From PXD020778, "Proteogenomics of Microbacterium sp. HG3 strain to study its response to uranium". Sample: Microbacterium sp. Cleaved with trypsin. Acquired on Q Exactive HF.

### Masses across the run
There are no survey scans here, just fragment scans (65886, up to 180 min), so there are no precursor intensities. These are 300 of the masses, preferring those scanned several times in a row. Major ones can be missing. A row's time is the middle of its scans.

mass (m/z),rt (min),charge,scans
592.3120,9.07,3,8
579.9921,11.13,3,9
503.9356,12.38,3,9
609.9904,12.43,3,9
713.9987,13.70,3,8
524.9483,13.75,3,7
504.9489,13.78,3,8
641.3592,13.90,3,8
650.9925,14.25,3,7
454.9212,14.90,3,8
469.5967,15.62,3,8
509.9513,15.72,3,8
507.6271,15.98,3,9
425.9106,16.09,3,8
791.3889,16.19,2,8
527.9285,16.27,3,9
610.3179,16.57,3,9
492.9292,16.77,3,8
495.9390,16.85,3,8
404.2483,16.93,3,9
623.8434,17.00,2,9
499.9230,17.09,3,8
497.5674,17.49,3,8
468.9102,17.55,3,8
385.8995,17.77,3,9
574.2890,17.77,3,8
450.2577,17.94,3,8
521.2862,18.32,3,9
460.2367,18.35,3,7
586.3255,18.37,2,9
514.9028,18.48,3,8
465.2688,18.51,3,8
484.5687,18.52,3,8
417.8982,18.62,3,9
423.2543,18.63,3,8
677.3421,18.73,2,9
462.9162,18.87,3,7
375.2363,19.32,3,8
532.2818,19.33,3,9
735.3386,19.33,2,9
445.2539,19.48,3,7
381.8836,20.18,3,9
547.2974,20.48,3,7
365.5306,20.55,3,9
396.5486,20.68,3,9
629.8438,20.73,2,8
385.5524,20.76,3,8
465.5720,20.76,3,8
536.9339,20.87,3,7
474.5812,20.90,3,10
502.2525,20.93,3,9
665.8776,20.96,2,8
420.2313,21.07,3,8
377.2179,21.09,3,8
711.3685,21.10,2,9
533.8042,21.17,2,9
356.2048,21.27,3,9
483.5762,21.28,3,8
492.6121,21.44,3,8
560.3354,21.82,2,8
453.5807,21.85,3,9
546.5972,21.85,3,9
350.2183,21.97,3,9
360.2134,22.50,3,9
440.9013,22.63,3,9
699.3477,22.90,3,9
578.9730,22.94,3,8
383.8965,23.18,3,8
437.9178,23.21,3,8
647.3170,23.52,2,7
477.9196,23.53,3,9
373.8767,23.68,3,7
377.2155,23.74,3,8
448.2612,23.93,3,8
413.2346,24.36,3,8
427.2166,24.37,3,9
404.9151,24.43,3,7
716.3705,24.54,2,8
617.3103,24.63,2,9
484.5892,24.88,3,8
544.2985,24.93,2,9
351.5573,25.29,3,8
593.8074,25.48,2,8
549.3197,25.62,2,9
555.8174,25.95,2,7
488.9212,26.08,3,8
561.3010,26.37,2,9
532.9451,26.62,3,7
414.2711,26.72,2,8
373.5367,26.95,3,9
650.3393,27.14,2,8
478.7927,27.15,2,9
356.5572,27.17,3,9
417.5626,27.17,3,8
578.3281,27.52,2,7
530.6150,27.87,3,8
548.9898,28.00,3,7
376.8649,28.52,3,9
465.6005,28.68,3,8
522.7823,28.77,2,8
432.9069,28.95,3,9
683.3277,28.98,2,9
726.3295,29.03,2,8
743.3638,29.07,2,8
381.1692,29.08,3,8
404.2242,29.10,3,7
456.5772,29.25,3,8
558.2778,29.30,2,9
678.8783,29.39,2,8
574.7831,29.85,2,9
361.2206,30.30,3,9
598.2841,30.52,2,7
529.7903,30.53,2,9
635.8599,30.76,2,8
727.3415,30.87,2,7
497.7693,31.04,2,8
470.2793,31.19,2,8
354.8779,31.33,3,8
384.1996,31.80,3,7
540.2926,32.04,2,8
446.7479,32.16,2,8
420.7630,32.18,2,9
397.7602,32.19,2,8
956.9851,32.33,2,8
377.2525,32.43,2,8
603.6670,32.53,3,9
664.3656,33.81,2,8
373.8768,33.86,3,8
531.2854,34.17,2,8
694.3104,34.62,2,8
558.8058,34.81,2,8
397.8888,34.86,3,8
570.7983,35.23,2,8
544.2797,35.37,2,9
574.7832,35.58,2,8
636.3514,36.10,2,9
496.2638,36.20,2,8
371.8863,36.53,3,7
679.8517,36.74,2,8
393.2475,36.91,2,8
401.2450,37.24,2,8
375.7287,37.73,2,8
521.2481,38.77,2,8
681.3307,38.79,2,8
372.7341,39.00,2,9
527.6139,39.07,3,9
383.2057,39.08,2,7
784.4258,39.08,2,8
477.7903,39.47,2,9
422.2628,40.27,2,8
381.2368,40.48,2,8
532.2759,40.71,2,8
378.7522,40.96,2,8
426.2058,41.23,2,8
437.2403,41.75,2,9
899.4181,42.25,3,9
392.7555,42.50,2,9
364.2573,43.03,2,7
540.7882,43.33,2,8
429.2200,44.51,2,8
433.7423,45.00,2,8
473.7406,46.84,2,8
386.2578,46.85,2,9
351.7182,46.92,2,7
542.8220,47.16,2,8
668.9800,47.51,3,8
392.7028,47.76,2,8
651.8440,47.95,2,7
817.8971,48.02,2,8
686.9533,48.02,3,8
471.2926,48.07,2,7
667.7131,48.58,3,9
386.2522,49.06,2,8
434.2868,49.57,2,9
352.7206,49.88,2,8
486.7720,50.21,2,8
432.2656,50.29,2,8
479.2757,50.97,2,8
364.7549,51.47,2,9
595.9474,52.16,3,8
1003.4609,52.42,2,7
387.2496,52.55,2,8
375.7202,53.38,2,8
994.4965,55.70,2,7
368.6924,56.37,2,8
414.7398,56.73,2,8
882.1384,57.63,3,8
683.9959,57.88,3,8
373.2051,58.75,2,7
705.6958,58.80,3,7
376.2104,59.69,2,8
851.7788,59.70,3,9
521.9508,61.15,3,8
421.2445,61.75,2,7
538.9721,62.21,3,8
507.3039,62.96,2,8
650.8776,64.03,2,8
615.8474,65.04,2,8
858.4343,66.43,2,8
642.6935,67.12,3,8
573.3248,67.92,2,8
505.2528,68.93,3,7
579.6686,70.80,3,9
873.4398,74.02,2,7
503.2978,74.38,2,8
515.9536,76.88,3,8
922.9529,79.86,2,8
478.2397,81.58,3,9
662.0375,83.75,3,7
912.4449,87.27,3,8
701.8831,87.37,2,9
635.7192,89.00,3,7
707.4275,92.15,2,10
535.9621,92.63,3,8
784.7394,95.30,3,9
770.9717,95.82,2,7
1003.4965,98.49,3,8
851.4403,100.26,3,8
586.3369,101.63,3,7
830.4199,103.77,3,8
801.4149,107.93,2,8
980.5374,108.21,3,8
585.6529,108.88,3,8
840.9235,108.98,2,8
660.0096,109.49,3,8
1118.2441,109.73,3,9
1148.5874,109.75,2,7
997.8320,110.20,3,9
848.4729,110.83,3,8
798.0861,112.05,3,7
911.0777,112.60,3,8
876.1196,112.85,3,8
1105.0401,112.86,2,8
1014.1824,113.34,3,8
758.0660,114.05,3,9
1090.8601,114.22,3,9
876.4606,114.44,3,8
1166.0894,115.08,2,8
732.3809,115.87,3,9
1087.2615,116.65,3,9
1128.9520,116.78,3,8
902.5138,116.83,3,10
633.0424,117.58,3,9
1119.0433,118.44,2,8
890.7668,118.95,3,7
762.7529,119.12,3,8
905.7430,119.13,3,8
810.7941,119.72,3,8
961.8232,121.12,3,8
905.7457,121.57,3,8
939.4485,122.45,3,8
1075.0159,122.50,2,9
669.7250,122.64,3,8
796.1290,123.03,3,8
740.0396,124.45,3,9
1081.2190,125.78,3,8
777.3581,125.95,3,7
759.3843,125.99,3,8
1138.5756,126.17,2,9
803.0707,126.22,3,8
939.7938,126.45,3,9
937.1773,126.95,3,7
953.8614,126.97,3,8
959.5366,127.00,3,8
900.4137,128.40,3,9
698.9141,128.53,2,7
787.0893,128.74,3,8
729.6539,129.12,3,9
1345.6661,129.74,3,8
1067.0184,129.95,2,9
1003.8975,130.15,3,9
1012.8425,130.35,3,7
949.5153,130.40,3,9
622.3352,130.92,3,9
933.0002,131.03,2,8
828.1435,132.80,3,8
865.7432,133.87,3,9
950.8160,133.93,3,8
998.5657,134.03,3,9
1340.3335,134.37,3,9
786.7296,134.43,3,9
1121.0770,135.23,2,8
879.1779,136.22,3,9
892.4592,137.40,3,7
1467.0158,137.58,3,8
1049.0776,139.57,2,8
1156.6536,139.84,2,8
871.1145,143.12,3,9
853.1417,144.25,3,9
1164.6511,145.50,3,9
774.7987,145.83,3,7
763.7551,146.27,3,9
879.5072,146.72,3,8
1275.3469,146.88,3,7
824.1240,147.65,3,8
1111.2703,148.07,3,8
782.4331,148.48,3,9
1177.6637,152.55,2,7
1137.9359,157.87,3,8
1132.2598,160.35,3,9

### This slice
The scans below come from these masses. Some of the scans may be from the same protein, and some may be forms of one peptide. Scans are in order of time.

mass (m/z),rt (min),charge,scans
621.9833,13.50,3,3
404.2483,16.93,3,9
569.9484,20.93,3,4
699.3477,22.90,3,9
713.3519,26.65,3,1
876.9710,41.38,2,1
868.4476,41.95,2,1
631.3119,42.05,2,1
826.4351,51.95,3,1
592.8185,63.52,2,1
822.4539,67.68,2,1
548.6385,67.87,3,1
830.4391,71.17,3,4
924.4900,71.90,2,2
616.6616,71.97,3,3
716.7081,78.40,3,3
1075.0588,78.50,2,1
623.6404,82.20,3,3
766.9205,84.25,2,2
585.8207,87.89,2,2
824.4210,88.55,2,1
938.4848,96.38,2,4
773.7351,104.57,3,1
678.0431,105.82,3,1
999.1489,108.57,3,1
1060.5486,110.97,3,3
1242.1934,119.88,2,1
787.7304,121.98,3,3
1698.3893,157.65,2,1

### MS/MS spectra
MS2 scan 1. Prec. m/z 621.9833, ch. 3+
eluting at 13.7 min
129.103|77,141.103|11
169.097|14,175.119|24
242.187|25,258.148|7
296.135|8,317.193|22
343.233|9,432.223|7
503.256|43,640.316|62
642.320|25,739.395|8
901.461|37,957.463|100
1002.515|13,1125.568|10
Match: RVQEELSDPAVHADAAR (prob. 0.99)
Peak annotations:
129.103|77 = ?,141.103|11 = PA-CO internal
169.097|14 = PA internal,175.119|24 = y1
242.187|25 = ?,258.148|7 = ?
296.135|8 = ?,317.193|22 = y3
343.233|9 = ?,432.223|7 = y4
503.256|43 = y5,640.316|62 = y6
642.320|25 = b5,739.395|8 = ?
901.461|37 = ?,957.463|100 = b8
1002.515|13 = ?,1125.568|10 = ?

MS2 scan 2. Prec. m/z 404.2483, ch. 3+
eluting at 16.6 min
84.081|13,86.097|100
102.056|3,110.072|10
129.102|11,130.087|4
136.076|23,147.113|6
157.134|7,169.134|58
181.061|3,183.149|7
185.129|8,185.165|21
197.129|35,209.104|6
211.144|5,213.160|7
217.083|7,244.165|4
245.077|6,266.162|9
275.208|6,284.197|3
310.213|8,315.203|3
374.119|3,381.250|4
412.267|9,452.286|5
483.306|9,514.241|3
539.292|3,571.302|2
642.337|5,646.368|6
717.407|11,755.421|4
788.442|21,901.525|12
Match: LPVIAAYAHKK (prob. 0.99)
Peak annotations:
84.081|13 = K-NH3 immonium,86.097|100 = L/I immonium
102.056|3 = ?,110.072|10 = H immonium
129.102|11 = y1-H2O,130.087|4 = y1-NH3
136.076|23 = Y immonium,147.113|6 = y1
157.134|7 = IA-CO internal,169.134|58 = PV-CO internal
181.061|3 = ?,183.149|7 = a2
185.129|8 = IA internal,185.165|21 = VI-CO internal
197.129|35 = PV internal,209.104|6 = AH internal
211.144|5 = b2,213.160|7 = VI internal
217.083|7 = ?,244.165|4 = ?
245.077|6 = ?,266.162|9 = HK internal
275.208|6 = y2,284.197|3 = VIA internal
310.213|8 = b3,315.203|3 = ?
374.119|3 = ?,381.250|4 = PVIA internal
412.267|9 = y3,452.286|5 = PVIAA internal
483.306|9 = y4,514.241|3 = ?
539.292|3 = ?,571.302|2 = ?
642.337|5 = ?,646.368|6 = y5
717.407|11 = y6,755.421|4 = ?
788.442|21 = y7,901.525|12 = y8

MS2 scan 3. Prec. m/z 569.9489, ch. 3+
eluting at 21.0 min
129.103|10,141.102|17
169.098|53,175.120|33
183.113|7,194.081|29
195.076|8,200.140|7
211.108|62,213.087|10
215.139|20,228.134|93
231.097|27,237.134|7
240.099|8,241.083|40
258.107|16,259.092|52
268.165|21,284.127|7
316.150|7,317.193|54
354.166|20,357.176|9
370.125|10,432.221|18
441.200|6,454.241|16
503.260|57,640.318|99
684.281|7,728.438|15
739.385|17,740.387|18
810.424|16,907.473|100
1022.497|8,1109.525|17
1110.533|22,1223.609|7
Compared with scan 1, this peptide measures about 156.10 Da lighter. Recurring here: scan 1's y1, y3, y4, y5 and y6.
Match: VQEELSDPAVHADAAR (prob. 0.99)
Peak annotations:
129.103|10 = ?,141.102|17 = PA-CO internal
169.098|53 = PA internal,175.120|33 = y1
183.113|7 = ?,194.081|29 = ?
195.076|8 = ?,200.140|7 = a2
211.108|62 = b2-NH3,213.087|10 = DP internal
215.139|20 = ?,228.134|93 = b2
231.097|27 = EE-CO internal,237.134|7 = VH internal
240.099|8 = QE-H2O internal,241.083|40 = EE-H2O internal
258.107|16 = QE internal,259.092|52 = EE internal
268.165|21 = PAV internal,284.127|7 = DPA internal
316.150|7 = LSD internal,317.193|54 = y3
354.166|20 = ?,357.176|9 = b3
370.125|10 = ?,432.221|18 = y4
441.200|6 = ?,454.241|16 = y9++
503.260|57 = y5,640.318|99 = y6
684.281|7 = ?,728.438|15 = ?
739.385|17 = y7,740.387|18 = ?
810.424|16 = y8,907.473|100 = y9
1022.497|8 = y10,1109.525|17 = y11
1110.533|22 = y11 M+1,1223.609|7 = ?

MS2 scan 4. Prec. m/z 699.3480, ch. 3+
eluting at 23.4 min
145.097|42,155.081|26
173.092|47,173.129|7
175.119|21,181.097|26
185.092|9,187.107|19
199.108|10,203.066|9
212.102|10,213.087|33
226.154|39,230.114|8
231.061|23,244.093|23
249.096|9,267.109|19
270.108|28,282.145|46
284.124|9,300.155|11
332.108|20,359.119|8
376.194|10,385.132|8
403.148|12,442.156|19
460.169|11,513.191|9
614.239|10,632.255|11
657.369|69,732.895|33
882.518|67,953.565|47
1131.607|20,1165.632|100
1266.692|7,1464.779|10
Match: ATDDQTPTTPDAPKPALGGSR (prob. 0.99)
Peak annotations:
145.097|42 = a2,155.081|26 = b2-H2O
173.092|47 = b2,173.129|7 = ?
175.119|21 = y1,181.097|26 = TP-H2O internal
185.092|9 = PD-CO internal,187.107|19 = ?
199.108|10 = TP internal,203.066|9 = DD-CO internal
212.102|10 = QT-H2O internal,213.087|33 = PD internal
226.154|39 = PK internal,230.114|8 = QT internal
231.061|23 = DD internal,244.093|23 = DQ internal
249.096|9 = ?,267.109|19 = ?
270.108|28 = b3-H2O,282.145|46 = TPT-H2O internal
284.124|9 = PDA internal,300.155|11 = TPT internal
332.108|20 = TDD internal,359.119|8 = DDQ internal
376.194|10 = y4,385.132|8 = b4-H2O
403.148|12 = b4,442.156|19 = ?
460.169|11 = TDDQ internal,513.191|9 = b5-H2O
614.239|10 = b6-H2O,632.255|11 = b6
657.369|69 = y7,732.895|33 = y15++
882.518|67 = y9,953.565|47 = y10
1131.607|20 = ?,1165.632|100 = y12
1266.692|7 = y13,1464.779|10 = y15

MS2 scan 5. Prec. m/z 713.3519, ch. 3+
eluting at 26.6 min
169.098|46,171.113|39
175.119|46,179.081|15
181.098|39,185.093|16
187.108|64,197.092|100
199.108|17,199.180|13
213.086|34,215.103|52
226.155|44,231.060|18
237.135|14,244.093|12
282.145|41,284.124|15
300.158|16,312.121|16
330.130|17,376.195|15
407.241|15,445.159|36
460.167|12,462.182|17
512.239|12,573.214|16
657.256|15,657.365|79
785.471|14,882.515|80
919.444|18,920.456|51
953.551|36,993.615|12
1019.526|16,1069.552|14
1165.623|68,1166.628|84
Relative to scan 4, this peptide measures about 42.01 Da heavier. Shared peaks include scan 4's y1, y4, y7, y9, y10 and y12. Shifted by that mass: that scan's b2 to 215.103, b4 to 445.159.
Match: (+42.01)-ATDDQTPTTPDAPKPALGGSR (prob. 0.99)
Peak annotations:
169.098|46 = AP internal,171.113|39 = LG internal
175.119|46 = y1,179.081|15 = ?
181.098|39 = TP-H2O internal,185.093|16 = PD-CO internal
187.108|64 = a2,197.092|100 = b2-H2O
199.108|17 = TP internal,199.180|13 = ?
213.086|34 = PD internal,215.103|52 = b2
226.155|44 = PK internal,231.060|18 = DD internal
237.135|14 = ?,244.093|12 = DQ internal
282.145|41 = TPT-H2O internal,284.124|15 = PDA internal
300.158|16 = TPT internal,312.121|16 = b3-H2O
330.130|17 = b3,376.195|15 = y4
407.241|15 = ?,445.159|36 = b4
460.167|12 = TDDQ internal,462.182|17 = ?
512.239|12 = PTTPD internal,573.214|16 = b5
657.256|15 = ?,657.365|79 = y7
785.471|14 = y8,882.515|80 = y9
919.444|18 = ?,920.456|51 = ?
953.551|36 = y10,993.615|12 = ?
1019.526|16 = ?,1069.552|14 = ?
1165.623|68 = y12,1166.628|84 = y12 M+1

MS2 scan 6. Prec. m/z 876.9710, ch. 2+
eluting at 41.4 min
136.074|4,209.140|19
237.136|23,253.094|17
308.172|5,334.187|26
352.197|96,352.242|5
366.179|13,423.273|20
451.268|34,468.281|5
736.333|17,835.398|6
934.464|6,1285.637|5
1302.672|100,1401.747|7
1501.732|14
Match: ITHVPTGIVVSMQNEK (prob. 0.90)
Peak annotations:
136.074|4 = ?,209.140|19 = HV-CO internal
237.136|23 = HV internal,253.094|17 = ?
308.172|5 = ?,334.187|26 = b3-H2O
352.197|96 = b3,352.242|5 = ?
366.179|13 = ?,423.273|20 = a4
451.268|34 = b4,468.281|5 = PTGIV internal
736.333|17 = y6,835.398|6 = y7
934.464|6 = y8,1285.637|5 = y12-NH3
1302.672|100 = y12,1401.747|7 = y13
1501.732|14 = ?

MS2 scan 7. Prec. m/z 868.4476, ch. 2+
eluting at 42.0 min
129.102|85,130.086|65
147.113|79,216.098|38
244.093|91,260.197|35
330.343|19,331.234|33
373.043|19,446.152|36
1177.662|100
Match: NESDLGGYKDVQVAIK (prob. 0.90)
Peak annotations:
129.102|85 = y1-H2O,130.086|65 = y1-NH3
147.113|79 = y1,216.098|38 = a2
244.093|91 = b2,260.197|35 = y2
330.343|19 = ?,331.234|33 = y3
373.043|19 = ?,446.152|36 = b4
1177.662|100 = y11

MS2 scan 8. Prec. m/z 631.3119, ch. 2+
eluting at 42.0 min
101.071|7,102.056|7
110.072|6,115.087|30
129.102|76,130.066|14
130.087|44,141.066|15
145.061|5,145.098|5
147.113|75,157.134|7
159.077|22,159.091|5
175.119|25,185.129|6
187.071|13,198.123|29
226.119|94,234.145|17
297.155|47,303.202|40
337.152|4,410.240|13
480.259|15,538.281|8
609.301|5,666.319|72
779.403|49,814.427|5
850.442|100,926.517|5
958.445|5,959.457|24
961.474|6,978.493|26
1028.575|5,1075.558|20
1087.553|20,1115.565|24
Match: GEPQALGEFASR (prob. 0.99)
Peak annotations:
101.071|7 = Q immonium,102.056|7 = E immonium
110.072|6 = ?,115.087|30 = ?
129.102|76 = ?,130.066|14 = ?
130.087|44 = ?,141.066|15 = ?
145.061|5 = ?,145.098|5 = ?
147.113|75 = ?,157.134|7 = ?
159.077|22 = a2,159.091|5 = ?
175.119|25 = y1,185.129|6 = ?
187.071|13 = b2,198.123|29 = ?
226.119|94 = ?,234.145|17 = ?
297.155|47 = PQA internal,303.202|40 = ?
337.152|4 = ?,410.240|13 = PQAL internal
480.259|15 = y4,538.281|8 = y10++
609.301|5 = y5,666.319|72 = y6
779.403|49 = y7,814.427|5 = ?
850.442|100 = y8,926.517|5 = ?
958.445|5 = ?,959.457|24 = ?
961.474|6 = y9-NH3,978.493|26 = y9
1028.575|5 = ?,1075.558|20 = y10
1087.553|20 = ?,1115.565|24 = ?

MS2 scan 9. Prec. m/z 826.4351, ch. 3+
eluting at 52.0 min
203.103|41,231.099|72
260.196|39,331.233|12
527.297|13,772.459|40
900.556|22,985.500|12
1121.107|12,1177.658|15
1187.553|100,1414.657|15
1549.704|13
Against scan 7, the neutral mass is about 741.40 Da heavier. Shared peaks include that scan's y2, y3 and y11. Shifted by that mass: scan 7's b2 to 985.500 (b8 here), b4 to 1187.553 (b10 here).
Match: TELLERNESDLGGYKDVQVAIK (prob. 0.90)
Peak annotations:
203.103|41 = a2,231.099|72 = b2
260.196|39 = y2,331.233|12 = y3
527.297|13 = ?,772.459|40 = y7
900.556|22 = y8,985.500|12 = b8
1121.107|12 = ?,1177.658|15 = y11
1187.553|100 = b10,1414.657|15 = b13
1549.704|13 = ?

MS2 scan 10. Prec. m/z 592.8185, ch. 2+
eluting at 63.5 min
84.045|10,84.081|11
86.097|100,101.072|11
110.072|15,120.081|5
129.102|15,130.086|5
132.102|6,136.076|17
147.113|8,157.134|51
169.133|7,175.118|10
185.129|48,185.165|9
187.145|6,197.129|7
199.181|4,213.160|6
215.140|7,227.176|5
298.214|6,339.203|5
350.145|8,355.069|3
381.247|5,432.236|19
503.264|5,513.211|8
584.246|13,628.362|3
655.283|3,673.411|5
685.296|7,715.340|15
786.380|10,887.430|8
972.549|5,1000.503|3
Match: ALLTAPDHYAI (prob. 0.99)
Peak annotations:
84.045|10 = ?,84.081|11 = ?
86.097|100 = L/I immonium,101.072|11 = ?
110.072|15 = H immonium,120.081|5 = ?
129.102|15 = ?,130.086|5 = ?
132.102|6 = y1,136.076|17 = Y immonium
147.113|8 = ?,157.134|51 = a2
169.133|7 = ?,175.118|10 = ?
185.129|48 = b2,185.165|9 = ?
187.145|6 = LT-CO internal,197.129|7 = LT-H2O internal
199.181|4 = LL-CO internal,213.160|6 = ?
215.140|7 = LT internal,227.176|5 = LL internal
298.214|6 = b3,339.203|5 = ?
350.145|8 = PDH internal,355.069|3 = ?
381.247|5 = b4-H2O,432.236|19 = ?
503.264|5 = y4,513.211|8 = PDHY internal
584.246|13 = PDHYA internal,628.362|3 = ?
655.283|3 = ?,673.411|5 = ?
685.296|7 = ?,715.340|15 = y6
786.380|10 = y7,887.430|8 = y8
972.549|5 = ?,1000.503|3 = y9

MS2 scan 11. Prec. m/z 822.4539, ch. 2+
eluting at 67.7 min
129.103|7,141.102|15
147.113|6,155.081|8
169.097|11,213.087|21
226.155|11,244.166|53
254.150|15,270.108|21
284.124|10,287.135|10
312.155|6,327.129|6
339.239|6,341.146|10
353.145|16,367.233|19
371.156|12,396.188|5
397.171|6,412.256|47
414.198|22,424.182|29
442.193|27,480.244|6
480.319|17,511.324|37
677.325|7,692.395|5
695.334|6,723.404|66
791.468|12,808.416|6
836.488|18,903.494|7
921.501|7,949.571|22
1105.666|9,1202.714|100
Match: APDGTPGVIIPDVPAPK (prob. 0.99)
Peak annotations:
129.103|7 = y1-H2O,141.102|15 = a2
147.113|6 = y1,155.081|8 = PG internal
169.097|11 = b2,213.087|21 = PD internal
226.155|11 = y2-H2O,244.166|53 = y2
254.150|15 = PGV internal,270.108|21 = PDG internal
284.124|10 = b3,287.135|10 = ?
312.155|6 = PDV internal,327.129|6 = ?
339.239|6 = ?,341.146|10 = b4
353.145|16 = ?,367.233|19 = PGVI internal
371.156|12 = PDGT internal,396.188|5 = ?
397.171|6 = ?,412.256|47 = y4
414.198|22 = a5,424.182|29 = b5-H2O
442.193|27 = b5,480.244|6 = PDVPA internal
480.319|17 = PGVII internal,511.324|37 = y5
677.325|7 = b8-H2O,692.395|5 = ?
695.334|6 = b8,723.404|66 = y7
791.468|12 = ?,808.416|6 = b9
836.488|18 = y8,903.494|7 = b10-H2O
921.501|7 = b10,949.571|22 = y9
1105.666|9 = y11,1202.714|100 = y12

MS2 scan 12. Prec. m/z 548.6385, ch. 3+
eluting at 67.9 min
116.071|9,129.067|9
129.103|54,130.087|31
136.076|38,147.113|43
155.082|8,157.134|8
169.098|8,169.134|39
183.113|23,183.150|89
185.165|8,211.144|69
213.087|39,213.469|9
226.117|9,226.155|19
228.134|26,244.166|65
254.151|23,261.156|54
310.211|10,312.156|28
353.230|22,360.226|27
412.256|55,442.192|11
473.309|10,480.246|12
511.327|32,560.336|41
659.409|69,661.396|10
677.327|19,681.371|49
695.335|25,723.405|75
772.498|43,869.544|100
Same neutral mass as scan 11, at another charge and at about the same time. Shared peaks include scan 11's b2, b5, b8, y1, y2, y4, y5 and y7.
Match: APDGTPGVIIPDVPAPK (prob. 0.99)
Peak annotations:
116.071|9 = ?,129.067|9 = ?
129.103|54 = y1-H2O,130.087|31 = y1-NH3
136.076|38 = ?,147.113|43 = y1
155.082|8 = ?,157.134|8 = ?
169.098|8 = b2,169.134|39 = ?
183.113|23 = ?,183.150|89 = ?
185.165|8 = ?,211.144|69 = ?
213.087|39 = ?,213.469|9 = ?
226.117|9 = ?,226.155|19 = y2-H2O
228.134|26 = ?,244.166|65 = y2
254.151|23 = PGV internal,261.156|54 = ?
310.211|10 = ?,312.156|28 = PDV internal
353.230|22 = ?,360.226|27 = ?
412.256|55 = y4,442.192|11 = b5
473.309|10 = ?,480.246|12 = PDVPA internal
511.327|32 = y5,560.336|41 = ?
659.409|69 = ?,661.396|10 = ?
677.327|19 = b8-H2O,681.371|49 = ?
695.335|25 = b8,723.405|75 = y7
772.498|43 = ?,869.544|100 = ?
Further peaks fit a co-eluting peptide: GAVPLVSLVGGK/2 at m/z 548.84, with b2 129.067, b3 228.134, y3 261.156, y4 360.226, y5 473.309, y7 659.409, y8 772.498, y9 869.544

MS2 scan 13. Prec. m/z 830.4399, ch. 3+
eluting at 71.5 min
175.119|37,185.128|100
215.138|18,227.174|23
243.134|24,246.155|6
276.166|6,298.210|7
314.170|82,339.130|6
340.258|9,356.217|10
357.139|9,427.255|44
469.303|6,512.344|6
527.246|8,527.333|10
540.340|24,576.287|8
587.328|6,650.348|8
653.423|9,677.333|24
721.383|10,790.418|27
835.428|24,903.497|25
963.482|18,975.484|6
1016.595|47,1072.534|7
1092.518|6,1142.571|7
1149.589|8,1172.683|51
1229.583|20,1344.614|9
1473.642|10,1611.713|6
Match: ALELLLILHEDHEQNASTSTVR (prob. 0.99)
Peak annotations:
175.119|37 = y1,185.128|100 = b2
215.138|18 = LE-CO internal,227.174|23 = LL internal
243.134|24 = LE internal,246.155|6 = ?
276.166|6 = ?,298.210|7 = ?
314.170|82 = b3,339.130|6 = ?
340.258|9 = LLL internal,356.217|10 = LEL internal
357.139|9 = ?,427.255|44 = b4
469.303|6 = LELL internal,512.344|6 = a5
527.246|8 = ?,527.333|10 = ?
540.340|24 = b5,576.287|8 = ?
587.328|6 = ?,650.348|8 = y6
653.423|9 = b6,677.333|24 = ?
721.383|10 = y7,790.418|27 = ?
835.428|24 = y8,903.497|25 = ?
963.482|18 = y9,975.484|6 = y17++
1016.595|47 = ?,1072.534|7 = ?
1092.518|6 = y10,1142.571|7 = ?
1149.589|8 = b21-NH3++,1172.683|51 = ?
1229.583|20 = y11,1344.614|9 = y12
1473.642|10 = y13,1611.713|6 = ?
Further peaks fit a co-eluting peptide: ESTGLGVLLITHYTR/2 at m/z 830.46, with y2 276.166, y4 576.287, y5 677.333, y6 790.418, y7 903.497, y8 1016.595, y10 1172.683

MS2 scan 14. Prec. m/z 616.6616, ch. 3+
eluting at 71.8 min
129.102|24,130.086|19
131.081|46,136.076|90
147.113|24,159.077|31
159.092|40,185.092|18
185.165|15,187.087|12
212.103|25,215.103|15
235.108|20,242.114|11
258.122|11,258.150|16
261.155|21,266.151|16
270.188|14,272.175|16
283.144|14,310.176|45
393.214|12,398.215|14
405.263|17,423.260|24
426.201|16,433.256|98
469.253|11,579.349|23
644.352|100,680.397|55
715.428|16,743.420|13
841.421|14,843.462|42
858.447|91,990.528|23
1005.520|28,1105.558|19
Match: RLYPNVDFYTGVIYK (prob. 0.99)
Peak annotations:
129.102|24 = y1-H2O,130.086|19 = y1-NH3
131.081|46 = TG-CO internal,136.076|90 = Y immonium
147.113|24 = y1,159.077|31 = TG internal
159.092|40 = ?,185.092|18 = ?
185.165|15 = ?,187.087|12 = ?
212.103|25 = PN internal,215.103|15 = VD internal
235.108|20 = ?,242.114|11 = ?
258.122|11 = ?,258.150|16 = ?
261.155|21 = ?,266.151|16 = ?
270.188|14 = ?,272.175|16 = ?
283.144|14 = ?,310.176|45 = y2
393.214|12 = ?,398.215|14 = ?
405.263|17 = a3,423.260|24 = y3
426.201|16 = PNVD internal,433.256|98 = b3
469.253|11 = ?,579.349|23 = y5
644.352|100 = b5,680.397|55 = y6
715.428|16 = a6,743.420|13 = b6
841.421|14 = b7-NH3,843.462|42 = y7
858.447|91 = b7,990.528|23 = y8
1005.520|28 = b8,1105.558|19 = y9

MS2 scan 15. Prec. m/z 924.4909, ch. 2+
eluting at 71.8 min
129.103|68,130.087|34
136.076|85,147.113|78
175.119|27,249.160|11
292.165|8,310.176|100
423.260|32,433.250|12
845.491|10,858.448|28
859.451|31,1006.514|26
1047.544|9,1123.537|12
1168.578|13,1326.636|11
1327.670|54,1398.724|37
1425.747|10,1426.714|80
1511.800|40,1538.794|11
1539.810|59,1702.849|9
The same neutral mass as scan 14, in a different charge state and at about the same time. Shared peaks include scan 14's b3, b7, y1, y2 and y3.
Match: RLYPNVDFYTGVIYK (prob. 0.99)
Peak annotations:
129.103|68 = y1-H2O,130.087|34 = y1-NH3
136.076|85 = Y immonium,147.113|78 = y1
175.119|27 = ?,249.160|11 = ?
292.165|8 = y2-H2O,310.176|100 = y2
423.260|32 = y3,433.250|12 = b3
845.491|10 = ?,858.448|28 = b7
859.451|31 = b7 M+1,1006.514|26 = ?
1047.544|9 = ?,1123.537|12 = ?
1168.578|13 = b9,1326.636|11 = b11
1327.670|54 = ?,1398.724|37 = ?
1425.747|10 = ?,1426.714|80 = ?
1511.800|40 = ?,1538.794|11 = b13
1539.810|59 = ?,1702.849|9 = ?

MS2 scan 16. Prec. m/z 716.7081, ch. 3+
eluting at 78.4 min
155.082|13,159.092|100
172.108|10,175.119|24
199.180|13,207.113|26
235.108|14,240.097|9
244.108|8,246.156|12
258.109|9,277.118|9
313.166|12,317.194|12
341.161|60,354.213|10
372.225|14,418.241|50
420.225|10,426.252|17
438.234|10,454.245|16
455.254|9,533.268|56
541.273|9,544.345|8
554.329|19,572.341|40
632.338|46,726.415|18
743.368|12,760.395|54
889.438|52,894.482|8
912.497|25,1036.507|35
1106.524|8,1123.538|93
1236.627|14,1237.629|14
Match: GSKVSIPGWISFEQVDTAAR (prob. 0.99)
Peak annotations:
155.082|13 = PG internal,159.092|100 = W immonium
172.108|10 = ?,175.119|24 = y1
199.180|13 = ?,207.113|26 = SF-CO internal
235.108|14 = SF internal,240.097|9 = EQ-H2O internal
244.108|8 = GW internal,246.156|12 = y2
258.109|9 = EQ internal,277.118|9 = FE internal
313.166|12 = ?,317.194|12 = y3
341.161|60 = PGW internal,354.213|10 = b4-H2O
372.225|14 = b4,418.241|50 = y4
420.225|10 = ?,426.252|17 = ?
438.234|10 = ?,454.245|16 = IPGW internal
455.254|9 = ?,533.268|56 = y5
541.273|9 = PGWIS internal,544.345|8 = a6
554.329|19 = b6-H2O,572.341|40 = b6
632.338|46 = y6,726.415|18 = b8
743.368|12 = y7-NH3,760.395|54 = y7
889.438|52 = y8,894.482|8 = b9-H2O
912.497|25 = b9,1036.507|35 = y9
1106.524|8 = ?,1123.538|93 = y10
1236.627|14 = y11,1237.629|14 = y11 M+1

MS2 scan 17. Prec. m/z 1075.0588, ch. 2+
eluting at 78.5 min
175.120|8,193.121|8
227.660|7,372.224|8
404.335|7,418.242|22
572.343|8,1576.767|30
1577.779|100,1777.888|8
Match: GSKVSIPGWISFEQVDTAAR as its M+1 isotope (prob. 0.55)
Peak annotations:
175.120|8 = y1,193.121|8 = ?
227.660|7 = ?,372.224|8 = b4
404.335|7 = ?,418.242|22 = y4
572.343|8 = b6,1576.767|30 = y14
1577.779|100 = y14 M+1,1777.888|8 = ?

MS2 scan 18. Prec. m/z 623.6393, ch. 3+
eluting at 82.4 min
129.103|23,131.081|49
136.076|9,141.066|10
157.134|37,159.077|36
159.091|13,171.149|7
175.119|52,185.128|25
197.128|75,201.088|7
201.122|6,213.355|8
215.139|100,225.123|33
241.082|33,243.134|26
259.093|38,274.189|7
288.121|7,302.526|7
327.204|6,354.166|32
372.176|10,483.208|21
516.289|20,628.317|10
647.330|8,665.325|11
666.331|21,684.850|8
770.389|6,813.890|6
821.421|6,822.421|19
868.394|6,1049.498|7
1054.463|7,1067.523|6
Match: ELEELALADDYFRER (prob. 0.90)
Peak annotations:
129.103|23 = ?,131.081|49 = ?
136.076|9 = Y immonium,141.066|10 = ?
157.134|37 = ?,159.077|36 = ?
159.091|13 = ?,171.149|7 = ?
175.119|52 = y1,185.128|25 = ?
197.128|75 = ?,201.088|7 = ?
201.122|6 = ?,213.355|8 = ?
215.139|100 = a2,225.123|33 = b2-H2O
241.082|33 = ?,243.134|26 = b2
259.093|38 = ?,274.189|7 = ?
288.121|7 = ?,302.526|7 = ?
327.204|6 = ?,354.166|32 = b3-H2O
372.176|10 = b3,483.208|21 = b4-H2O
516.289|20 = ?,628.317|10 = y10++
647.330|8 = ?,665.325|11 = ?
666.331|21 = ?,684.850|8 = y11++
770.389|6 = y5,813.890|6 = y13++
821.421|6 = ?,822.421|19 = ?
868.394|6 = y6-NH3,1049.498|7 = ?
1054.463|7 = y8-NH3,1067.523|6 = ?

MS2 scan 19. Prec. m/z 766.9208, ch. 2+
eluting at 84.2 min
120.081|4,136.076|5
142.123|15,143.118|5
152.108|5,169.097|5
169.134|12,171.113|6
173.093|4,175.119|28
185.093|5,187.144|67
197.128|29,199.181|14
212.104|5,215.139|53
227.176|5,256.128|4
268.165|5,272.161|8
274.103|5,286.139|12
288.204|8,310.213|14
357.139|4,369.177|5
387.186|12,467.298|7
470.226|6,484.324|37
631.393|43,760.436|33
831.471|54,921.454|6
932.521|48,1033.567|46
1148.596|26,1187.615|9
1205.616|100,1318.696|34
Match: LTIGDTTAEFPVLR (prob. 0.99)
Peak annotations:
120.081|4 = F immonium,136.076|5 = ?
142.123|15 = ?,143.118|5 = IG-CO internal
152.108|5 = ?,169.097|5 = ?
169.134|12 = ?,171.113|6 = IG internal
173.093|4 = TA internal,175.119|28 = y1
185.093|5 = ?,187.144|67 = a2
197.128|29 = b2-H2O,199.181|14 = ?
212.104|5 = ?,215.139|53 = b2
227.176|5 = ?,256.128|4 = ?
268.165|5 = ?,272.161|8 = TIG internal
274.103|5 = GDT internal,286.139|12 = IGD internal
288.204|8 = y2,310.213|14 = b3-H2O
357.139|4 = ?,369.177|5 = ?
387.186|12 = TIGD internal,467.298|7 = y4-NH3
470.226|6 = ?,484.324|37 = y4
631.393|43 = y5,760.436|33 = y6
831.471|54 = y7,921.454|6 = ?
932.521|48 = y8,1033.567|46 = y9
1148.596|26 = y10,1187.615|9 = y11-H2O
1205.616|100 = y11,1318.696|34 = y12

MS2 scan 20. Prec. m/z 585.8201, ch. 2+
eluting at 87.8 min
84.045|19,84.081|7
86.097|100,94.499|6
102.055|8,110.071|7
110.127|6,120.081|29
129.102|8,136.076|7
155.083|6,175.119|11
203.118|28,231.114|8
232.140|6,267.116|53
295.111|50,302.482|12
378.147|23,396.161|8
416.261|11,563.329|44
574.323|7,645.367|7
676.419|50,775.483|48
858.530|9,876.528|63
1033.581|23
Match: M(+15.99)FTVLFAIGR (prob. 0.99)
Peak annotations:
84.045|19 = ?,84.081|7 = ?
86.097|100 = L/I immonium,94.499|6 = ?
102.055|8 = ?,110.071|7 = ?
110.127|6 = ?,120.081|29 = F immonium
129.102|8 = ?,136.076|7 = ?
155.083|6 = ?,175.119|11 = y1
203.118|28 = ?,231.114|8 = b2-CH4SO
232.140|6 = y2,267.116|53 = a2
295.111|50 = b2,302.482|12 = ?
378.147|23 = b3-H2O,396.161|8 = b3
416.261|11 = y4,563.329|44 = y5
574.323|7 = ?,645.367|7 = ?
676.419|50 = y6,775.483|48 = y7
858.530|9 = ?,876.528|63 = y8
1033.581|23 = ?

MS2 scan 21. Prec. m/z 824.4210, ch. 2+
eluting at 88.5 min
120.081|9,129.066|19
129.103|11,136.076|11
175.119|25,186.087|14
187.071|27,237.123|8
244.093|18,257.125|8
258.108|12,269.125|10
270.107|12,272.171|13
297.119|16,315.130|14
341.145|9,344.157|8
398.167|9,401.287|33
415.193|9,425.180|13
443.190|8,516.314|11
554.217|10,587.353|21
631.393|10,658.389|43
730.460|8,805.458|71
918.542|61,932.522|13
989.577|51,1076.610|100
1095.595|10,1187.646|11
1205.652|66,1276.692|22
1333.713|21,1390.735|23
Match: AGEGGAESALFAADLLR (prob. 0.99)
Peak annotations:
120.081|9 = F immonium,129.066|19 = b2
129.103|11 = ?,136.076|11 = ?
175.119|25 = y1,186.087|14 = GGA internal
187.071|27 = GE internal,237.123|8 = ?
244.093|18 = GEG internal,257.125|8 = ?
258.108|12 = b3,269.125|10 = ?
270.107|12 = ?,272.171|13 = ?
297.119|16 = b4-H2O,315.130|14 = b4
341.145|9 = ?,344.157|8 = ?
398.167|9 = ?,401.287|33 = y3
415.193|9 = a6,425.180|13 = b6-H2O
443.190|8 = b6,516.314|11 = y4
554.217|10 = b7-H2O,587.353|21 = y5
631.393|10 = ?,658.389|43 = y6
730.460|8 = ?,805.458|71 = y7
918.542|61 = y8,932.522|13 = ?
989.577|51 = y9,1076.610|100 = y10
1095.595|10 = ?,1187.646|11 = y11-H2O
1205.652|66 = y11,1276.692|22 = y12
1333.713|21 = y13,1390.735|23 = y14

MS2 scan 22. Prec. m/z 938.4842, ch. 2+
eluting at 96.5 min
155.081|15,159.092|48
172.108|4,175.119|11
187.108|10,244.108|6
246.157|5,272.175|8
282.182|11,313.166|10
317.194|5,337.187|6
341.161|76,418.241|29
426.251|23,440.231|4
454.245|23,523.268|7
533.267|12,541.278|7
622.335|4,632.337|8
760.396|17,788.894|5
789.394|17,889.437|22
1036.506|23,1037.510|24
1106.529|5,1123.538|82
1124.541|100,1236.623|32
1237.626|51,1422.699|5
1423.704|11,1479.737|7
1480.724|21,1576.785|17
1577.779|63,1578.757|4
Compared with scan 16, this peptide measures about 272.15 Da lighter. Shared peaks include scan 16's y4, y5, y6, y7, y8, y9, y10 and y11.
Match: VSIPGWISFEQVDTAAR (prob. 0.99)
Peak annotations:
155.081|15 = PG internal,159.092|48 = W immonium
172.108|4 = ?,175.119|11 = y1
187.108|10 = b2,244.108|6 = GW internal
246.157|5 = y2,272.175|8 = ?
282.182|11 = b3-H2O,313.166|10 = ?
317.194|5 = y3,337.187|6 = ?
341.161|76 = PGW internal,418.241|29 = y4
426.251|23 = ?,440.231|4 = ?
454.245|23 = IPGW internal,523.268|7 = ?
533.267|12 = y5,541.278|7 = PGWIS internal
622.335|4 = b6-H2O,632.337|8 = y6
760.396|17 = y7,788.894|5 = y14++
789.394|17 = ?,889.437|22 = y8
1036.506|23 = y9,1037.510|24 = y9 M+1
1106.529|5 = ?,1123.538|82 = y10
1124.541|100 = y10 M+1,1236.623|32 = y11
1237.626|51 = ?,1422.699|5 = y12
1423.704|11 = ?,1479.737|7 = y13
1480.724|21 = ?,1576.785|17 = y14
1577.779|63 = ?,1578.757|4 = ?

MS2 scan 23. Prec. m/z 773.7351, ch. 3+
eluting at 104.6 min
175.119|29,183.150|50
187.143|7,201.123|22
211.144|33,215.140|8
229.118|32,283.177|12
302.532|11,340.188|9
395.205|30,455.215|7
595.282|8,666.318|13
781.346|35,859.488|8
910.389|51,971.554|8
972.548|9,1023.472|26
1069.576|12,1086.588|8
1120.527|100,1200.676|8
Match: IDPGKVFDLTLPLEDAAEGYR (prob. 0.99)
Peak annotations:
175.119|29 = y1,183.150|50 = LP-CO internal
187.143|7 = LT-CO internal,201.123|22 = a2
211.144|33 = LP internal,215.140|8 = LT internal
229.118|32 = b2,283.177|12 = PGK internal
302.532|11 = ?,340.188|9 = PLE internal
395.205|30 = y3,455.215|7 = PLED internal
595.282|8 = y5,666.318|13 = y6
781.346|35 = y7,859.488|8 = ?
910.389|51 = y8,971.554|8 = ?
972.548|9 = ?,1023.472|26 = y9
1069.576|12 = ?,1086.588|8 = b10
1120.527|100 = y10,1200.676|8 = ?

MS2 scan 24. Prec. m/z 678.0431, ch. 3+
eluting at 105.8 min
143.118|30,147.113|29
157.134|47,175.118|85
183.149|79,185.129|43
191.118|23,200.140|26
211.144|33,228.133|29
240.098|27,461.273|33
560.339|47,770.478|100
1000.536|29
Match: LAAFFELVQQDPIVSQVK (prob. 0.90)
Peak annotations:
143.118|30 = ?,147.113|29 = y1
157.134|47 = a2,175.118|85 = ?
183.149|79 = PI-CO internal,185.129|43 = b2
191.118|23 = ?,200.140|26 = VQ-CO internal
211.144|33 = PI internal,228.133|29 = VQ internal
240.098|27 = ?,461.273|33 = y4
560.339|47 = y5,770.478|100 = y7
1000.536|29 = ?

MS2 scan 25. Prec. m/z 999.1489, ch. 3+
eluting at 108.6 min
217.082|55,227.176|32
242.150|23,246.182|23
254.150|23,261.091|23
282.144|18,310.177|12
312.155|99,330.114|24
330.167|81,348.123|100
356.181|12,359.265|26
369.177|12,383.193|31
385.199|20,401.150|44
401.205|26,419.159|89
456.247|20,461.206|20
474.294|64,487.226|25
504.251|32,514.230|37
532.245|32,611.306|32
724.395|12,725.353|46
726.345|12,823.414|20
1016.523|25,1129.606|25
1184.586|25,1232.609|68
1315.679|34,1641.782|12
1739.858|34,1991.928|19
Match: LSEMAPPSSIQDAWSSTLRDYADDLVK (prob. 0.90)
Peak annotations:
217.082|55 = ?,227.176|32 = ?
242.150|23 = ?,246.182|23 = y2
254.150|23 = ?,261.091|23 = ?
282.144|18 = PPS internal,310.177|12 = ?
312.155|99 = b3-H2O,330.114|24 = SEM-H2O internal
330.167|81 = b3,348.123|100 = SEM internal
356.181|12 = ?,359.265|26 = y3
369.177|12 = PPSS internal,383.193|31 = ?
385.199|20 = ?,401.150|44 = ?
401.205|26 = ?,419.159|89 = SEMA internal
456.247|20 = ?,461.206|20 = b4
474.294|64 = y4,487.226|25 = ?
504.251|32 = a5,514.230|37 = b5-H2O
532.245|32 = b5,611.306|32 = ?
724.395|12 = ?,725.353|46 = ?
726.345|12 = b7,823.414|20 = y7
1016.523|25 = ?,1129.606|25 = ?
1184.586|25 = ?,1232.609|68 = y22++
1315.679|34 = ?,1641.782|12 = ?
1739.858|34 = y15,1991.928|19 = ?

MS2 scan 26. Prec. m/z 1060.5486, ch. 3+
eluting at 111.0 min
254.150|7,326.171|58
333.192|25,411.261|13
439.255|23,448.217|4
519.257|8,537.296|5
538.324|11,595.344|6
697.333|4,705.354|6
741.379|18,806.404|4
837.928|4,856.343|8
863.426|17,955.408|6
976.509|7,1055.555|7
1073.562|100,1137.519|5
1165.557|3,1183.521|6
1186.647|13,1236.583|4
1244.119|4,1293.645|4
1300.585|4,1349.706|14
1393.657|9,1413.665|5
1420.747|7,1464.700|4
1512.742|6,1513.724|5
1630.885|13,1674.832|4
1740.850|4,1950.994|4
Match: GVPIDIVTDQTSAHDPLAYLPLGTSVADWK (prob. 0.90)
Peak annotations:
254.150|7 = b3,326.171|58 = PID internal
333.192|25 = y2,411.261|13 = ?
439.255|23 = PIDI internal,448.217|4 = y3
519.257|8 = y4,537.296|5 = ?
538.324|11 = PIDIV internal,595.344|6 = b6
697.333|4 = ?,705.354|6 = y6
741.379|18 = ?,806.404|4 = y7
837.928|4 = ?,856.343|8 = ?
863.426|17 = y8,955.408|6 = ?
976.509|7 = y9,1055.555|7 = y10-H2O
1073.562|100 = y10,1137.519|5 = ?
1165.557|3 = ?,1183.521|6 = ?
1186.647|13 = y11,1236.583|4 = ?
1244.119|4 = ?,1293.645|4 = ?
1300.585|4 = ?,1349.706|14 = y12
1393.657|9 = ?,1413.665|5 = ?
1420.747|7 = y13,1464.700|4 = ?
1512.742|6 = ?,1513.724|5 = ?
1630.885|13 = y15,1674.832|4 = ?
1740.850|4 = ?,1950.994|4 = ?

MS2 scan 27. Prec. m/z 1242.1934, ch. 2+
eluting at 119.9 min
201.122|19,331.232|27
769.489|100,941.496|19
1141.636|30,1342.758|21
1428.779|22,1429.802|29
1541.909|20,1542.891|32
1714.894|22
Match: LVKDAADEVLSSLGVTDPLLDLAK as its M+1 isotope (prob. 0.60)
Peak annotations:
201.122|19 = y2-NH3,331.232|27 = y3
769.489|100 = y7,941.496|19 = b9
1141.636|30 = y11,1342.758|21 = ?
1428.779|22 = y14,1429.802|29 = ?
1541.909|20 = y15,1542.891|32 = ?
1714.894|22 = ?

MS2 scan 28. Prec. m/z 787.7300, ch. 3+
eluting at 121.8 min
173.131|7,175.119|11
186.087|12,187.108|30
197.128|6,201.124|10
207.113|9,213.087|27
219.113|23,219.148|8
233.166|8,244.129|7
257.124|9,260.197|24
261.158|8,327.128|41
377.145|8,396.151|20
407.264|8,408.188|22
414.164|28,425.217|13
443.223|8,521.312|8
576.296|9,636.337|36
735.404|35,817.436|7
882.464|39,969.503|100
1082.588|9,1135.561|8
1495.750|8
Match: SVGQAFLYPDNSLSFVDNFLK (prob. 0.99)
Peak annotations:
173.131|7 = SL-CO internal,175.119|11 = ?
186.087|12 = GQ internal,187.108|30 = b2
197.128|6 = ?,201.124|10 = SL internal
207.113|9 = ?,213.087|27 = PD internal
219.113|23 = AF internal,219.148|8 = ?
233.166|8 = ?,244.129|7 = b3
257.124|9 = GQA internal,260.197|24 = y2
261.158|8 = y4++,327.128|41 = PDN internal
377.145|8 = DNF internal,396.151|20 = ?
407.264|8 = y3,408.188|22 = ?
414.164|28 = PDNS internal,425.217|13 = b5-H2O
443.223|8 = b5,521.312|8 = y4
576.296|9 = ?,636.337|36 = y5
735.404|35 = y6,817.436|7 = ?
882.464|39 = y7,969.503|100 = y8
1082.588|9 = y9,1135.561|8 = ?
1495.750|8 = y13

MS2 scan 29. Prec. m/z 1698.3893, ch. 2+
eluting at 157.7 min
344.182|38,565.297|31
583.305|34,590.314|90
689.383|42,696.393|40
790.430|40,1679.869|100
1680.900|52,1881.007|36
Match: TELVASIASATGQSQATVSGVLDSLFATVSDAVAK as its M+1 isotope (prob. 0.60)
Peak annotations:
344.182|38 = b3,565.297|31 = ?
583.305|34 = b6-H2O,590.314|90 = y6
689.383|42 = y7,696.393|40 = b7-H2O
790.430|40 = y8,1679.869|100 = ?
1680.900|52 = ?,1881.007|36 = ?

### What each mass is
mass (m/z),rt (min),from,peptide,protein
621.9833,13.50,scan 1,RVQEELSDPAVHADAAR,prfA
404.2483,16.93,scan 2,LPVIAAYAHKK,Citrate synthase (A0AAJ5V9N1)
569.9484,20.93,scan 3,VQEELSDPAVHADAAR,prfA
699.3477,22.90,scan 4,ATDDQTPTTPDAPKPALGGSR,-
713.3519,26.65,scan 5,(+42.01)-ATDDQTPTTPDAPKPALGGSR,-
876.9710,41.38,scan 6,ITHVPTGIVVSMQNEK,prfA
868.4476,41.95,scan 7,NESDLGGYKDVQVAIK,prfA
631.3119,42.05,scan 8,GEPQALGEFASR,Glycogen operon protein GlgX homolog (A0A4Y3QN28)
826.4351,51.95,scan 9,TELLERNESDLGGYKDVQVAIK,prfA
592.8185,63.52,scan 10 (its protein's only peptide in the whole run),ALLTAPDHYAI,cysE (rests on one peptide)
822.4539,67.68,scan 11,APDGTPGVIIPDVPAPK,-
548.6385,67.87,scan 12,APDGTPGVIIPDVPAPK,-
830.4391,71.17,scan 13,ALELLLILHEDHEQNASTSTVR,Citrate synthase (A0AAJ5V9N1)
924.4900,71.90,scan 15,RLYPNVDFYTGVIYK,Citrate synthase (A0AAJ5V9N1)
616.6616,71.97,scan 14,RLYPNVDFYTGVIYK,Citrate synthase (A0AAJ5V9N1)
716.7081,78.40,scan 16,GSKVSIPGWISFEQVDTAAR,HU family DNA-binding protein (A0ACD4B633)
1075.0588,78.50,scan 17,GSKVSIPGWISFEQVDTAAR as its M+1 isotope (uncertain),"HU family DNA-binding protein (A0ACD4B633), if the peptide is right"
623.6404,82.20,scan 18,ELEELALADDYFRER,Citrate synthase (A0AAJ5V9N1)
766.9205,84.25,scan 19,LTIGDTTAEFPVLR,Citrate synthase (A0AAJ5V9N1)
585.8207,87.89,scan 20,M(+15.99)FTVLFAIGR,Citrate synthase (A0AAJ5V9N1)
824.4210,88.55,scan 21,AGEGGAESALFAADLLR,prfA
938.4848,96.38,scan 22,VSIPGWISFEQVDTAAR,HU family DNA-binding protein (A0ACD4B633)
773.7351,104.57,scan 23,IDPGKVFDLTLPLEDAAEGYR,-
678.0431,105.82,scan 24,LAAFFELVQQDPIVSQVK,Glycogen operon protein GlgX homolog (A0A4Y3QN28)
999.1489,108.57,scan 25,LSEMAPPSSIQDAWSSTLRDYADDLVK,-
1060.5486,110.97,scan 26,GVPIDIVTDQTSAHDPLAYLPLGTSVADWK,-
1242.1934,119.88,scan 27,LVKDAADEVLSSLGVTDPLLDLAK as its M+1 isotope (uncertain),"Citrate synthase (A0AAJ5V9N1), if the peptide is right"
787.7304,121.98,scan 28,SVGQAFLYPDNSLSFVDNFLK,Citrate synthase (A0AAJ5V9N1)
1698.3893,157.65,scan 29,TELVASIASATGQSQATVSGVLDSLFATVSDAVAK as its M+1 isotope (uncertain),"HU family DNA-binding protein (A0ACD4B633), if the peptide is right"

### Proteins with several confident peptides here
- Scans 1, 3, 6, 7, 9 and 21: 6 peptides of Peptide chain release factor 1 (prfA, A0ACD4B258, Microbacterium maritypicum). These scans cover residues 14-30, 110-126, 139-160 and 245-260 of its 359 residues.
- Scans 2, 13, 14, 15, 18, 19, 20 and 28: 7 peptides of Citrate synthase (PWF71_11025, A0AAJ5V9N1, Microbacterium maritypicum). These scans cover residues 11-24, 172-203, 222-243, 346-375 and 383-392 of its 429 residues. Scan 27 may belong here too.
- Scans 8 and 24: 2 peptides of Glycogen operon protein GlgX homolog (glgX_1, A0A4Y3QN28, Microbacterium testaceum). These scans cover residues 362-379 and 418-429 of its 740 residues.
- Scans 16 and 22: 2 peptides of HU family DNA-binding protein (NMQ05_17290, A0ACD4B633, Microbacterium maritypicum). These scans cover residues 44-63 of its 95 residues. Scans 17 and 29 may belong here too.